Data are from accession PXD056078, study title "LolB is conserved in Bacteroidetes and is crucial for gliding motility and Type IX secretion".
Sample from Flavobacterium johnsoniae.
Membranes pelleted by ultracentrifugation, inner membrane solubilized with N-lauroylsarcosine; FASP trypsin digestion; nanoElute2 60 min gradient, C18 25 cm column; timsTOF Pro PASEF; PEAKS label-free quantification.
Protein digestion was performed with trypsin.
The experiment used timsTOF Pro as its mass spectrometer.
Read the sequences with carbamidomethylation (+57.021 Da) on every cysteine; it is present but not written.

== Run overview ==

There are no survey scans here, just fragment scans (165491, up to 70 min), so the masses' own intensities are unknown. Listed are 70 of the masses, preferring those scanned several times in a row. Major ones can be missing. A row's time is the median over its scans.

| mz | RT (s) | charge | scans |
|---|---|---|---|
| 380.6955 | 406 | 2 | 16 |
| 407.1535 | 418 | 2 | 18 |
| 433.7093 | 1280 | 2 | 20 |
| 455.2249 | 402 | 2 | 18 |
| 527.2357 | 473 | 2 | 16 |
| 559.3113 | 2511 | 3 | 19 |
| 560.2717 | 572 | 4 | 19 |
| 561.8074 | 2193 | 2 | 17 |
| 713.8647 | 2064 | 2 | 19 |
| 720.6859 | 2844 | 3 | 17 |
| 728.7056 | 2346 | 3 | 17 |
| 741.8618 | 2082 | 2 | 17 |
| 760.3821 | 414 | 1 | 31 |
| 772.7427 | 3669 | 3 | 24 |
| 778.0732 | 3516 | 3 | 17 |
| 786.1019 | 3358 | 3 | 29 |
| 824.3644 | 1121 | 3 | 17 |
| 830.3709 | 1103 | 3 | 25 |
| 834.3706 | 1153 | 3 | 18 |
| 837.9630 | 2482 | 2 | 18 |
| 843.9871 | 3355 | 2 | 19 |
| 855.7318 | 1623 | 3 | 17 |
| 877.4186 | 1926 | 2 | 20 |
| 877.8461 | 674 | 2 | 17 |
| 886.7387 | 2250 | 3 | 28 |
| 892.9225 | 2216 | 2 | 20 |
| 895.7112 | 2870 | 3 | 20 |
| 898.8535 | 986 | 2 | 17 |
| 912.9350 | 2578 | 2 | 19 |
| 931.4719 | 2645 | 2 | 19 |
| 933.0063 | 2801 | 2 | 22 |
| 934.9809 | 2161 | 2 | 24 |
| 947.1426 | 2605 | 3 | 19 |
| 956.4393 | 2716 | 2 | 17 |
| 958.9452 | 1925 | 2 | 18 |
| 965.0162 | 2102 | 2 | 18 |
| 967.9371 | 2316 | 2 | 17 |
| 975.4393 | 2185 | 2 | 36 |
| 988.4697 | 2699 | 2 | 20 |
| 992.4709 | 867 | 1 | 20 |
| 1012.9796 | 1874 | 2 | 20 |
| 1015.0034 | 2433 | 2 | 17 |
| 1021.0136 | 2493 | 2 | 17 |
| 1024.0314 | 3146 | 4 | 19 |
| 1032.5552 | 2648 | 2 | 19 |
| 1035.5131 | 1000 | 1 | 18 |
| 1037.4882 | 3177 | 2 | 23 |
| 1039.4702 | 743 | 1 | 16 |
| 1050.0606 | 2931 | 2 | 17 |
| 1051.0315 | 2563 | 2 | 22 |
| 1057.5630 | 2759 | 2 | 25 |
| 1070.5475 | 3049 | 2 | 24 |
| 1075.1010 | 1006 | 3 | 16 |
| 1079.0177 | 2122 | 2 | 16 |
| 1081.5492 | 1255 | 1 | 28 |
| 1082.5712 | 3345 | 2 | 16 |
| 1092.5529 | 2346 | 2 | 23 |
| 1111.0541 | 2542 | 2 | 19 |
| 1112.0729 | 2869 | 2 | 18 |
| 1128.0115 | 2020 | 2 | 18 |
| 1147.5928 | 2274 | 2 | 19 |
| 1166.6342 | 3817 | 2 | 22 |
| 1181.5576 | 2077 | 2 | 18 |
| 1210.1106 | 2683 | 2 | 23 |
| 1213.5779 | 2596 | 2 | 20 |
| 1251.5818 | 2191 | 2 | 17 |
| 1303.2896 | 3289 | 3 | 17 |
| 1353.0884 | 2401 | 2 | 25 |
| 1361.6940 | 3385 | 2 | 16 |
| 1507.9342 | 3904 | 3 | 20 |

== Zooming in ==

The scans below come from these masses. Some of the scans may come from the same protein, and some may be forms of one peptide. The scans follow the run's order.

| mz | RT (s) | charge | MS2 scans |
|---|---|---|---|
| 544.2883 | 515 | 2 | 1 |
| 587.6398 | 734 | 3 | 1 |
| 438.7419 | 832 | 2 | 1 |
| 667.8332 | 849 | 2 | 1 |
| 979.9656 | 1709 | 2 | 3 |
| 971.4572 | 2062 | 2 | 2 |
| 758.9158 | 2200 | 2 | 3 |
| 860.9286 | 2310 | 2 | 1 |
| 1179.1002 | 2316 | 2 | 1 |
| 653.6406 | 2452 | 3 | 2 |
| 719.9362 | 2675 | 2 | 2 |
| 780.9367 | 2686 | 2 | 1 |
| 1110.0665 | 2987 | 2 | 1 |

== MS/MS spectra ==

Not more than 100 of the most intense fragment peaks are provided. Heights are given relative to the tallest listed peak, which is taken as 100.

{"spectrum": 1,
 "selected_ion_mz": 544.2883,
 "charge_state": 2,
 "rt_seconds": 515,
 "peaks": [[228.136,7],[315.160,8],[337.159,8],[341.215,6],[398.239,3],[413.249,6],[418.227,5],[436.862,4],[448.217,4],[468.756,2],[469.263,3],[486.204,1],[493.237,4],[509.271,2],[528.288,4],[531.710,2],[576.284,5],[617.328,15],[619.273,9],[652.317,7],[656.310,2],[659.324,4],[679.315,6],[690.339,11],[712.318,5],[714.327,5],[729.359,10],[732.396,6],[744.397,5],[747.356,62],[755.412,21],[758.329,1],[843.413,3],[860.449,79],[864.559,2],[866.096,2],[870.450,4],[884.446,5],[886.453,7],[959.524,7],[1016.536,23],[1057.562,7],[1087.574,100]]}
Leading candidate: AGVIGNKDEGK
Match probability: 0.99
Protein: HlyD family secretion protein (SAMN05444388_101241, A0A1M6RF54)
Labelled peaks:
b_3: 228.136
y_3-H2O: 315.160
y_6-NH3^2: 337.159
b_4: 341.215
b_5: 398.239
IGNK internal: 413.249
y_6: 690.339
y_7-H2O: 729.359
y_7: 747.356
b_8: 755.412
y_8-NH3: 843.413
y_8: 860.449
b_9: 884.446
y_9: 959.524
y_10: 1016.536
precursor: 1087.574

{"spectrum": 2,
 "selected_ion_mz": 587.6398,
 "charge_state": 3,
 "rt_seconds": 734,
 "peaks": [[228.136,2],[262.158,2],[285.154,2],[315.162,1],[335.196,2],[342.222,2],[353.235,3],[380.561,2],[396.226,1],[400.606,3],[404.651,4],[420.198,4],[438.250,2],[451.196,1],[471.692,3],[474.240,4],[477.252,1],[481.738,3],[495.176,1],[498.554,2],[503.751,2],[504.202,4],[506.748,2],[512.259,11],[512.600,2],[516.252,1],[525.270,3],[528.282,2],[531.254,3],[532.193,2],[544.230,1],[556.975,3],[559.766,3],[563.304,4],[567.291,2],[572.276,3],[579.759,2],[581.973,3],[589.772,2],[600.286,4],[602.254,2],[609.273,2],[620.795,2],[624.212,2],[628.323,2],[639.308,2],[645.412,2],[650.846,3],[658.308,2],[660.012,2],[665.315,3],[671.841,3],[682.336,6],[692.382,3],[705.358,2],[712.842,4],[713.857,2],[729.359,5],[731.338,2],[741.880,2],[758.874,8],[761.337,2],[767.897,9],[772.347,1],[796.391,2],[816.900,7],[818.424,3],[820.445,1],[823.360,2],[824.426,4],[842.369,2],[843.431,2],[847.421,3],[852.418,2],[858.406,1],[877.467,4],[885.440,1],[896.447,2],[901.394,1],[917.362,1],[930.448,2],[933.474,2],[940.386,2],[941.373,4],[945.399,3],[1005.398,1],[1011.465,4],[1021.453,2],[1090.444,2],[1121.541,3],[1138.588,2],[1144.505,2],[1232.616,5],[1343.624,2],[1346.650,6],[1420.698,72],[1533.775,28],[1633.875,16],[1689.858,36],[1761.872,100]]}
Compared with scan 1, this peptide measures about 673.34 Da heavier. Shared peaks include that scan's b_3. Moved by the same mass: scan 1's y_7 to 1420.698 (y_13 here), y_8 to 1533.775 (y_14 here), y_10 to 1689.858 (y_16 here).
Leading candidate: AGVIGNKDEGKEVETSK
Match probability: 0.99
Protein: HlyD family secretion protein (SAMN05444388_101241, A0A1M6RF54)
Labelled peaks:
b_3: 228.136
IGN internal: 285.154
y_3: 335.196
y_9^2: 503.751
y_5: 563.304
precursor-NH3^3: 581.973
y_12^2: 682.336
b_14-NH3^2: 705.358
b_14^2: 713.857
y_14-NH3^2: 758.874
y_7: 820.445
y_8: 877.467
y_10: 1121.541
y_11-NH3: 1232.616
y_12-NH3: 1346.650
y_13: 1420.698
y_14: 1533.775
y_16: 1689.858

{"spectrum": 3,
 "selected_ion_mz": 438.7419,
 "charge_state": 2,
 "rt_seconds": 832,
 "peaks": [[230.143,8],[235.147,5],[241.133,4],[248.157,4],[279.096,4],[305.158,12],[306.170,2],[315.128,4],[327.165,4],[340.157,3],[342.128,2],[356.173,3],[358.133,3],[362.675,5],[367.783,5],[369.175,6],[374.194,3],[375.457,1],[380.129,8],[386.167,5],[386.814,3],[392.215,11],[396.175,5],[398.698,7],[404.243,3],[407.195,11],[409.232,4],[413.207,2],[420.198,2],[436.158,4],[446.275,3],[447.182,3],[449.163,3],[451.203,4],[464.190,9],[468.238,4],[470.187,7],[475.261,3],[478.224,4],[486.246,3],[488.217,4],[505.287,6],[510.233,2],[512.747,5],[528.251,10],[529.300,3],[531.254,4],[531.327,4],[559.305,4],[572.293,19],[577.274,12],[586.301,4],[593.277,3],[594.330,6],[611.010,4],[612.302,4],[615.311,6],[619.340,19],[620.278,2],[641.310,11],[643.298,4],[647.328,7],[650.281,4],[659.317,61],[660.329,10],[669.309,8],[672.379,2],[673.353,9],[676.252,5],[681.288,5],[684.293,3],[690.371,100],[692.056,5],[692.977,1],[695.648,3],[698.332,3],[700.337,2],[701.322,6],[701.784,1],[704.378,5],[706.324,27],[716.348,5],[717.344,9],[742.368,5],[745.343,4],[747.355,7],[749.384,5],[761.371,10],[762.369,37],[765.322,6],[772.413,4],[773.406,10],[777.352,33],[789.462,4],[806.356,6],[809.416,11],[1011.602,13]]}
Leading candidate: SVANLSGTK
Match probability: 0.99
Protein: HlyD family secretion protein (SAMN05444388_101241, A0A1M6RF54)
Labelled peaks:
y_2: 248.157
y_4-H2O: 374.194
y_4: 392.215
b_5-NH3: 468.238
y_5: 505.287
b_6: 572.293
b_7-NH3: 612.302
y_6: 619.340
y_7-H2O: 672.379
y_7-NH3: 673.353
y_7: 690.371
y_8-NH3: 772.413
y_8: 789.462

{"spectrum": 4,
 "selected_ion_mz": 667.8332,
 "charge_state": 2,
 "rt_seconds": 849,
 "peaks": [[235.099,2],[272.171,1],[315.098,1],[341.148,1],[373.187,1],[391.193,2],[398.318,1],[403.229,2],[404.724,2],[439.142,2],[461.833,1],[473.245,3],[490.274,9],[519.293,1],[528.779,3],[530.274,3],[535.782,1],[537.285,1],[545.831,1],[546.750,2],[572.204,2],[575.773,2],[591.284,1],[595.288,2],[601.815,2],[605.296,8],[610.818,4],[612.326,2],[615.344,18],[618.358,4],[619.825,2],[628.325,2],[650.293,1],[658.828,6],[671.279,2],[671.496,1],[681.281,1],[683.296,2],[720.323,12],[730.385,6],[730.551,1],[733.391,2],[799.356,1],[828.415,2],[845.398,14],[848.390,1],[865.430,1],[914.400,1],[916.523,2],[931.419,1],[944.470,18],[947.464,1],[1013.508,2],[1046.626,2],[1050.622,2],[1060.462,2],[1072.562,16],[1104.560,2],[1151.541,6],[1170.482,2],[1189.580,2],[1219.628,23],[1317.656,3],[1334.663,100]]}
Leading candidate: DFKVDDPNEKK
Match probability: 0.99
Protein: HlyD family secretion protein (SAMN05444388_101241, A0A1M6RF54)
Labelled peaks:
PNE internal: 341.148
b_3-H2O: 373.187
b_3: 391.193
b_4-NH3: 473.245
b_4: 490.274
y_10-NH3^2: 601.815
b_5: 605.296
y_5: 615.344
precursor-H2O^2: 658.828
b_6: 720.323
y_6: 730.385
b_7-H2O: 799.356
y_7: 845.398
b_8-NH3: 914.400
b_8: 931.419
y_8: 944.470
b_9: 1060.462
y_9: 1072.562
y_10: 1219.628
precursor: 1334.663

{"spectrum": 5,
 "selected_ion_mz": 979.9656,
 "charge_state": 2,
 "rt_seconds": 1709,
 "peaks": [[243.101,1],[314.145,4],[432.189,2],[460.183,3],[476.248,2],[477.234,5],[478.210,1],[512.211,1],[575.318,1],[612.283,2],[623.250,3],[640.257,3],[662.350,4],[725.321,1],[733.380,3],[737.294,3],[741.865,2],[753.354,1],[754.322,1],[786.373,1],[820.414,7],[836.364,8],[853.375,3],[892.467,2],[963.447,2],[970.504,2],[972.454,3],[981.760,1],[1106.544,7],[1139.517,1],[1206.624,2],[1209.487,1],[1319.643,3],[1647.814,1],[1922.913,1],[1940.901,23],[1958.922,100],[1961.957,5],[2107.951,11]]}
Leading candidate: QNAYYNVQSASASVTEAR
Match probability: 0.99
Protein: HlyD family secretion protein (SAMN05444388_101241, A0A1M6RF54)
Labelled peaks:
b_3: 314.145
b_4-NH3: 460.183
y_4: 476.248
NAYY internal: 512.211
y_5: 575.318
b_5-NH3: 623.250
y_6: 662.350
y_7: 733.380
b_6-NH3: 737.294
y_14^2: 741.865
b_6: 754.322
y_8: 820.414
b_7-NH3: 836.364
b_7: 853.375
b_8-H2O: 963.447
y_11: 1106.544
b_10: 1139.517
y_13: 1319.643
precursor: 1958.922

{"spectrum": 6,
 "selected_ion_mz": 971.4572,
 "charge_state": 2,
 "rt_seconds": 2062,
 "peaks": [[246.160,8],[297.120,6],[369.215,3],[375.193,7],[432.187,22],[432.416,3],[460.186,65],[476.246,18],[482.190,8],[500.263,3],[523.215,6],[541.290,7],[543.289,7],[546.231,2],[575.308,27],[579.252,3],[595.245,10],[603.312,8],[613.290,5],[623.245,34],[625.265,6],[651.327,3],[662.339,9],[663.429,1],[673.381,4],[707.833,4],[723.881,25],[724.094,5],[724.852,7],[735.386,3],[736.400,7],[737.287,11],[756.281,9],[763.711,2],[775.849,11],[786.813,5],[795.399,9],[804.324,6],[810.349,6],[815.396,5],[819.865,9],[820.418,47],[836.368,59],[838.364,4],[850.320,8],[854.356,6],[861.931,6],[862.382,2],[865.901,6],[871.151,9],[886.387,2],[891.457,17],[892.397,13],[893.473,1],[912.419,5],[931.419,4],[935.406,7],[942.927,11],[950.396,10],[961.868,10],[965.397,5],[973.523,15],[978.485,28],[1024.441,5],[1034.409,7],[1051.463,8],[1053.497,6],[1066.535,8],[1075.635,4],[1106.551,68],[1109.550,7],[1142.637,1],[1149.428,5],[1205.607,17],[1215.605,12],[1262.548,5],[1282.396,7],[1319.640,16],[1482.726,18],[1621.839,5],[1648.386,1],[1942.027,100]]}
Relative to scan 5, this peptide measures about 17.02 Da lighter. The peaks in common include that scan's y_4, y_5, y_6, y_8, y_11 and y_13. Shifted by that mass: scan 5's b_3 to 297.120, b_7 to 836.368.
Leading candidate: [Gln->pyro-Glu]-QNAYYNVQSASASVTEAR
Match probability: 0.99
Protein: HlyD family secretion protein (SAMN05444388_101241, A0A1M6RF54)
Labelled peaks:
y_2: 246.160
b_3: 297.120
y_3: 375.193
a_4: 432.187
b_4: 460.186
y_4: 476.246
y_5: 575.308
y_12^2: 603.312
b_5: 623.245
y_13-H2O^2: 651.327
y_6: 662.339
b_6: 737.287
y_8: 820.418
b_7: 836.368
y_9: 891.457
y_10: 978.485
b_9-NH3: 1034.409
b_9: 1051.463
y_11: 1106.551
y_12: 1205.607
b_12-H2O: 1262.548
y_13: 1319.640
y_14: 1482.726

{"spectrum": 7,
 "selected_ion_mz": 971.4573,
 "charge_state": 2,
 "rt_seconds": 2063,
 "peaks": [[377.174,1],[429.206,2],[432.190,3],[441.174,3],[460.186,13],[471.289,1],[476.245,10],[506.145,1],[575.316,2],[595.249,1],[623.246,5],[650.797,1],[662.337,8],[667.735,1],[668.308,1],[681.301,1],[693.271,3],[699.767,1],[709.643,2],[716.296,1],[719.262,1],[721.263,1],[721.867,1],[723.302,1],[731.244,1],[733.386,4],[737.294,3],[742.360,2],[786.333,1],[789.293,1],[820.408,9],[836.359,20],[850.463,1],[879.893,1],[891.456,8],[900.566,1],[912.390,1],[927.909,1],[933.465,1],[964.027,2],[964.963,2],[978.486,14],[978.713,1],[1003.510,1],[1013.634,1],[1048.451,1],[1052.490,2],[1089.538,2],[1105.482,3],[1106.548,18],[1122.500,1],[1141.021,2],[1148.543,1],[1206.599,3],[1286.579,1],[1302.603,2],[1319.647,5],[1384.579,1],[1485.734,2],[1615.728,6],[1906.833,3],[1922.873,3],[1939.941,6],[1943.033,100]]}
Same precursor as scan 6 and at about the same time. Shared peaks include scan 6's y_4, y_5, y_6, y_8, y_9, y_10, y_11 and y_13.
Leading candidate: [Gln->pyro-Glu]-QNAYYNVQSASASVTEAR
Match probability: 0.99
Protein: HlyD family secretion protein (SAMN05444388_101241, A0A1M6RF54)
Labelled peaks:
a_4: 432.190
b_4: 460.186
y_4: 476.245
y_5: 575.316
a_5: 595.249
b_5: 623.246
y_6: 662.337
y_7: 733.386
b_6: 737.294
y_8: 820.408
b_7: 836.359
y_9: 891.456
y_10: 978.486
y_11-NH3: 1089.538
y_11: 1106.548
b_10: 1122.500
y_13-NH3: 1302.603
y_13: 1319.647

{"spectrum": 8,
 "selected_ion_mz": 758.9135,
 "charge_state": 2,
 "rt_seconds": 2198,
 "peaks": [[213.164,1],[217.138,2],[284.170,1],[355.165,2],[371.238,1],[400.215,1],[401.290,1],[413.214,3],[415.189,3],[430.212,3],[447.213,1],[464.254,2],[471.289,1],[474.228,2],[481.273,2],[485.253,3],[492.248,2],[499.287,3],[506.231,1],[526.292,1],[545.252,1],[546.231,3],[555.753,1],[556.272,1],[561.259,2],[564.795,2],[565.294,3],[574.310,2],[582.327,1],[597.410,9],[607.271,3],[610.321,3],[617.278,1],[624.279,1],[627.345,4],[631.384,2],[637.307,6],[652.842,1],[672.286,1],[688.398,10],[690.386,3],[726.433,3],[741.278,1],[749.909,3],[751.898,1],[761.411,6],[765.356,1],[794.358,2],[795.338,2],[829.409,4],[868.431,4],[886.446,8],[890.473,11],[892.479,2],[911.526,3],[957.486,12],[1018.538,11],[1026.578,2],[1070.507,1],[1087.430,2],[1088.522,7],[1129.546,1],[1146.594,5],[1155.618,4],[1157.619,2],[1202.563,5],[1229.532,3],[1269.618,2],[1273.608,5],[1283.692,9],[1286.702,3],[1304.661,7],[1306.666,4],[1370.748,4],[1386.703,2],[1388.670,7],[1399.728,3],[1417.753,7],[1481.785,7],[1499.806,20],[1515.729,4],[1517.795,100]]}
Leading candidate: VLGTQQMAGTELLR
Match probability: 0.99
Protein: HlyD family secretion protein (SAMN05444388_101241, A0A1M6RF54)
Labelled peaks:
b_2: 213.164
y_3: 401.290
b_5-H2O: 481.273
b_5: 499.287
y_10-H2O^2: 564.795
y_10-NH3^2: 565.294
b_6-NH3: 610.321
b_6: 627.345
y_5: 631.384
y_12^2: 652.842
y_6: 688.398
precursor-H2O^2: 749.909
b_8: 829.409
b_9-H2O: 868.431
b_9: 886.446
y_8: 890.473
y_9: 1018.538
y_10-NH3: 1129.546
y_10: 1146.594
y_12: 1304.661
y_13-H2O: 1399.728
y_13: 1417.753

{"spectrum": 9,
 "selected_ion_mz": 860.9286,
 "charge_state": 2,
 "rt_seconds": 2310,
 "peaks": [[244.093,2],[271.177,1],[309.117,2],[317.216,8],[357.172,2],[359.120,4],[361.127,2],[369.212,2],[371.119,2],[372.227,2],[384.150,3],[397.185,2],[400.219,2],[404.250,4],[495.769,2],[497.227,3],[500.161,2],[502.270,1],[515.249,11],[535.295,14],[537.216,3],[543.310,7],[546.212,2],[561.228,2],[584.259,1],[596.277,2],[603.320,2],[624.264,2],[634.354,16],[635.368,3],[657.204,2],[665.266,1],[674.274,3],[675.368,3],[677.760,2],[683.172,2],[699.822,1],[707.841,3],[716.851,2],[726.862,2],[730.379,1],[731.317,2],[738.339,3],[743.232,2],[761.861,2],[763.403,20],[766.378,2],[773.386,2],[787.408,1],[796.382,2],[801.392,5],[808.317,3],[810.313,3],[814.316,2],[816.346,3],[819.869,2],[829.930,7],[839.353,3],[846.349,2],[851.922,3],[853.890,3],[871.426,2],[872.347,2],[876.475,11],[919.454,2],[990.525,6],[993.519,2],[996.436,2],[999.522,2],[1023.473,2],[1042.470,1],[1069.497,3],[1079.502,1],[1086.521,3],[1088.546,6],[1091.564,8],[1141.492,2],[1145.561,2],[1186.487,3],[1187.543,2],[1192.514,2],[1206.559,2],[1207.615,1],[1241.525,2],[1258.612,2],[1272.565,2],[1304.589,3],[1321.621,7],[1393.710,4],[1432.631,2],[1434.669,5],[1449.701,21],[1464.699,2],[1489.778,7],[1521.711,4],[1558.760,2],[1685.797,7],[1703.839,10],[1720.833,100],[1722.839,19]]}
Leading candidate: TGIQDDTNIEVMSGLK
Match probability: 0.99
Protein: HlyD family secretion protein (SAMN05444388_101241, A0A1M6RF54)
Labelled peaks:
y_3: 317.216
QDD internal: 359.120
b_4: 400.219
y_4: 404.250
y_9^2: 495.769
b_5-H2O: 497.227
b_5: 515.249
y_5: 535.295
y_6: 634.354
b_7: 731.317
y_7: 763.403
y_14-NH3^2: 773.386
y_15-H2O^2: 801.392
precursor-H2O^2: 851.922
y_8: 876.475
y_9: 990.525
b_10-H2O: 1069.497
y_10: 1091.564
y_12-NH3: 1304.589
y_12: 1321.621
y_13: 1449.701
precursor: 1720.833

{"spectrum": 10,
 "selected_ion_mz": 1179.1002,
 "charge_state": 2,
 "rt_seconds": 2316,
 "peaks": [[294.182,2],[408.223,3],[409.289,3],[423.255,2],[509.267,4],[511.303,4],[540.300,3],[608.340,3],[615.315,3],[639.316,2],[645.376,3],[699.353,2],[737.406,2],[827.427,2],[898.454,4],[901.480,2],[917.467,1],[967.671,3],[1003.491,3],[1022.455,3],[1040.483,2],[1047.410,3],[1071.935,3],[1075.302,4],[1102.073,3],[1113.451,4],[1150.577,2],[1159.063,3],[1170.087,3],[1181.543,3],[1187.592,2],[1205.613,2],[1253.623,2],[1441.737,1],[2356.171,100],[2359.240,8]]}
Leading candidate: GVVTSISNSASTTLTSDQVTNFK
Match probability: 0.90
Protein: HlyD family secretion protein (SAMN05444388_101241, A0A1M6RF54)
Labelled peaks:
y_2: 294.182
y_3: 408.223
y_4: 509.267
y_5: 608.340
b_9-H2O: 827.427
b_10-H2O: 898.454
b_11: 1003.491
y_22^2: 1150.577
precursor-H2O^2: 1170.087
b_13-H2O: 1187.592
b_13: 1205.613
y_11: 1253.623
y_13: 1441.737

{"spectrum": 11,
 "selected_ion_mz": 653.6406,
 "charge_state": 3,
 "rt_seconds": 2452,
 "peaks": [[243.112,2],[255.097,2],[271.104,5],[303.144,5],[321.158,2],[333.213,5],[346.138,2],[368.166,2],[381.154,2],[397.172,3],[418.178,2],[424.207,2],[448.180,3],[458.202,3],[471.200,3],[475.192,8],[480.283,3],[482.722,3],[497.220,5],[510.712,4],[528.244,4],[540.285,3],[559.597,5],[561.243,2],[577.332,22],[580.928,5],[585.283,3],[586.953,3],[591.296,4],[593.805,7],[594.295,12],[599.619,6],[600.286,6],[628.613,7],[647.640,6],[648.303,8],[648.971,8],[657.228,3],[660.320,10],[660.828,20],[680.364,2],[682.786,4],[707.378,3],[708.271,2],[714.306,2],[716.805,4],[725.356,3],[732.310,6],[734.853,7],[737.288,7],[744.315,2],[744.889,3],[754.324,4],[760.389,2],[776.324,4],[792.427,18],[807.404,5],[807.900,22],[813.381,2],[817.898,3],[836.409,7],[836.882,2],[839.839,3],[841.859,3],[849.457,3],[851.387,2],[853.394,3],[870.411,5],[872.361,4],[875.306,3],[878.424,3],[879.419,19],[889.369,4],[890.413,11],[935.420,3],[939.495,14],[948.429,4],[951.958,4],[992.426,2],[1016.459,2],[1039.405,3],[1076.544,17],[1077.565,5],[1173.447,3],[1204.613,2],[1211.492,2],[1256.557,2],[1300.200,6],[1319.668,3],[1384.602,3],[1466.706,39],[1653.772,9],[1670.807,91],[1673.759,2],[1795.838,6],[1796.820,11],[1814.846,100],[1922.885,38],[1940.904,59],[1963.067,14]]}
The same neutral mass as scan 5, at another charge, but 12 min later. Shared peaks include scan 5's b_6, b_7 and y_13.
Leading candidate: QNAYYNVQSASASVTEAR
Match probability: 0.90
Protein: HlyD family secretion protein (SAMN05444388_101241, A0A1M6RF54)
Labelled peaks:
b_2: 243.112
precursor-H2O^3: 647.640
b_6-NH3: 737.288
b_6: 754.324
b_7: 853.394
y_13: 1319.668

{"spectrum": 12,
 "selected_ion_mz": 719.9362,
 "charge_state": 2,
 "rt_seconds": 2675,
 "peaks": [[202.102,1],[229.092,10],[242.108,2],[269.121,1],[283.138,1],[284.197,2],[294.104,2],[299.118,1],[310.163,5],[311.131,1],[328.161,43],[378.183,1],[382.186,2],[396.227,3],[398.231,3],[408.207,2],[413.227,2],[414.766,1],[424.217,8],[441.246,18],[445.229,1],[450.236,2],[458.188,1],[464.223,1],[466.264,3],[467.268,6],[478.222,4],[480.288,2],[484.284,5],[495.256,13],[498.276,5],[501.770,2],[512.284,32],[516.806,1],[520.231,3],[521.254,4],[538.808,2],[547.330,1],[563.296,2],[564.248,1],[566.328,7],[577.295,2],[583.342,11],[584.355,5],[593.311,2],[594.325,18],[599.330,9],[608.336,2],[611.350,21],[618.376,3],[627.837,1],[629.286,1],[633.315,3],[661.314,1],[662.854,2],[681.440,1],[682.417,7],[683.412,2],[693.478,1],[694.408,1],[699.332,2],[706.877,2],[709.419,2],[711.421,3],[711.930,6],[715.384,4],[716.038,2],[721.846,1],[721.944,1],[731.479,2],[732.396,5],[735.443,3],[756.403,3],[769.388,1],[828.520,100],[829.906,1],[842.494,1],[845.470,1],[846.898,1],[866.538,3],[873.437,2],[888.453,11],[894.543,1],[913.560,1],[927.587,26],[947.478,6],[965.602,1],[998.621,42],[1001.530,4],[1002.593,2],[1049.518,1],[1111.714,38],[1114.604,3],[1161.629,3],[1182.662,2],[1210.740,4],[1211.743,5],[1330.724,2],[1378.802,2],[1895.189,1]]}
Leading candidate: NNVLAVPISSVVVK
Match probability: 0.99
Protein: HlyD family secretion protein (SAMN05444388_101241, A0A1M6RF54)
Labelled peaks:
b_2: 229.092
VLA internal: 284.197
b_3-NH3: 311.131
b_3: 328.161
y_8^2: 414.766
b_4-NH3: 424.217
b_4: 441.246
b_5-NH3: 495.256
b_5: 512.284
PISSVV internal: 583.342
b_6-NH3: 594.325
b_6: 611.350
y_6: 618.376
precursor-NH3^2: 711.421
y_7: 731.479
y_8: 828.520
y_9: 927.587
y_10: 998.621
y_11: 1111.714

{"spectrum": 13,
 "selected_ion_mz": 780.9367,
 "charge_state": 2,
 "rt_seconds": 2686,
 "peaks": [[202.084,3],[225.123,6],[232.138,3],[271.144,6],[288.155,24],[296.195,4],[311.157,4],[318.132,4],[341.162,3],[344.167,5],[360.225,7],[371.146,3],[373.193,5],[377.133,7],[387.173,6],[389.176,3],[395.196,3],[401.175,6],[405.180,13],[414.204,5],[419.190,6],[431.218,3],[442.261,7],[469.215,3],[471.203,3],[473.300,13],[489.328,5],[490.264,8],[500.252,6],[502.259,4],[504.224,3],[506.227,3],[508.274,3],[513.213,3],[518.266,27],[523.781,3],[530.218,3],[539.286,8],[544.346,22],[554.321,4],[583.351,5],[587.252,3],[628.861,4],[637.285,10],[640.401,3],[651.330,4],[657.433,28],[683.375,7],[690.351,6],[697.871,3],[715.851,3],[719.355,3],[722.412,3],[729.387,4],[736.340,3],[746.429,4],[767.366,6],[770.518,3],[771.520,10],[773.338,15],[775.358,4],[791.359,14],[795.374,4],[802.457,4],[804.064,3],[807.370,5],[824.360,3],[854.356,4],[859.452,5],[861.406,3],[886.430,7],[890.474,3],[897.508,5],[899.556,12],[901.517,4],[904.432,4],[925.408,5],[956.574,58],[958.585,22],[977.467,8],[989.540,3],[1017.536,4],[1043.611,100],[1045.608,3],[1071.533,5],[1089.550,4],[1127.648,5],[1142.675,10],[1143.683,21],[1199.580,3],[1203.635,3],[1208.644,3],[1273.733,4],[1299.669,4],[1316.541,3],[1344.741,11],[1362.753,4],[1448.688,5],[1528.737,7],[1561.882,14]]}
Leading candidate: LSSMVSGEIIALNVK
Match probability: 0.99
Protein: HlyD family secretion protein (SAMN05444388_101241, A0A1M6RF54)
Labelled peaks:
b_3: 288.155
y_3: 360.225
SSMV internal: 405.180
b_4: 419.190
y_4: 473.300
b_5-H2O: 500.252
b_5: 518.266
y_5: 544.346
y_12-NH3^2: 628.861
y_6-NH3: 640.401
y_6: 657.433
y_7: 770.518
b_8-H2O: 773.338
b_8: 791.359
b_9-H2O: 886.430
y_8: 899.556
b_9: 904.432
y_9: 956.574
a_10: 989.540
b_10: 1017.536
y_10: 1043.611
y_11: 1142.675
y_12: 1273.733

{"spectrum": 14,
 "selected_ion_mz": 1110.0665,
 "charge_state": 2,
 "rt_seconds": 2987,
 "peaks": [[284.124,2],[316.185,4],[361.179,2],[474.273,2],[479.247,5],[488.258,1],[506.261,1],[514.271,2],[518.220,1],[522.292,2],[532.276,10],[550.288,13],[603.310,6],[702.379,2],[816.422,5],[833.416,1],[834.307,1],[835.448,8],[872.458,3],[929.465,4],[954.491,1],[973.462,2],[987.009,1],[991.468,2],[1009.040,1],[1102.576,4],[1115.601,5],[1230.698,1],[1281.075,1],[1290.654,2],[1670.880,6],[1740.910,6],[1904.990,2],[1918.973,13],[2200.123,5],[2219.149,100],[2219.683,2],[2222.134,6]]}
Leading candidate: TTIYAPADGTISVLNVELGER
Match probability: 0.90
Protein: HlyD family secretion protein (SAMN05444388_101241, A0A1M6RF54)
Labelled peaks:
PAD internal: 284.124
b_3: 316.185
y_3: 361.179
y_4: 474.273
b_4: 479.247
a_5: 522.292
b_5-H2O: 532.276
b_5: 550.288
y_5: 603.310
y_6: 702.379
y_7: 816.422
b_8: 833.416
y_16^2: 835.448
b_10-H2O: 973.462
b_10: 991.468
y_19^2: 1009.040
y_10: 1115.601
b_13: 1290.654
y_17: 1740.910
precursor: 2219.149

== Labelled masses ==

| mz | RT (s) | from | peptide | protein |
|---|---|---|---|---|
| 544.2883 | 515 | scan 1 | AGVIGNKDEGK | HlyD family secretion protein (A0A1M6RF54) |
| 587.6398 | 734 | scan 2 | AGVIGNKDEGKEVETSK | HlyD family secretion protein (A0A1M6RF54) |
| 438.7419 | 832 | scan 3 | SVANLSGTK | HlyD family secretion protein (A0A1M6RF54) |
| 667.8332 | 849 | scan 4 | DFKVDDPNEKK | HlyD family secretion protein (A0A1M6RF54) |
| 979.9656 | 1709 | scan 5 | QNAYYNVQSASASVTEAR | HlyD family secretion protein (A0A1M6RF54) |
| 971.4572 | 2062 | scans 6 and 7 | [Gln->pyro-Glu]-QNAYYNVQSASASVTEAR | HlyD family secretion protein (A0A1M6RF54) |
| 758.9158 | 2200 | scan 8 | VLGTQQMAGTELLR | HlyD family secretion protein (A0A1M6RF54) |
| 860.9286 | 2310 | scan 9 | TGIQDDTNIEVMSGLK | HlyD family secretion protein (A0A1M6RF54) |
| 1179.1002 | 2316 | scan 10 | GVVTSISNSASTTLTSDQVTNFK | HlyD family secretion protein (A0A1M6RF54) |
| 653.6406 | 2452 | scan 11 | QNAYYNVQSASASVTEAR | HlyD family secretion protein (A0A1M6RF54) |
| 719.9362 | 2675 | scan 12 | NNVLAVPISSVVVK | HlyD family secretion protein (A0A1M6RF54) |
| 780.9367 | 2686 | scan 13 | LSSMVSGEIIALNVK | HlyD family secretion protein (A0A1M6RF54) |
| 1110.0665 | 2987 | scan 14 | TTIYAPADGTISVLNVELGER | HlyD family secretion protein (A0A1M6RF54) |

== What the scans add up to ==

- Scans 1, 2, 3, 4, 5, 6, 7, 8, 9, 10, 11, 12, 13 and 14: 11 peptides of HlyD family secretion protein (SAMN05444388_101241, A0A1M6RF54). These scans cover residues 26-42, 66-80, 106-114, 163-180, 186-220, 261-283, 323-336, 344-354 and 381-396 of its 429 residues.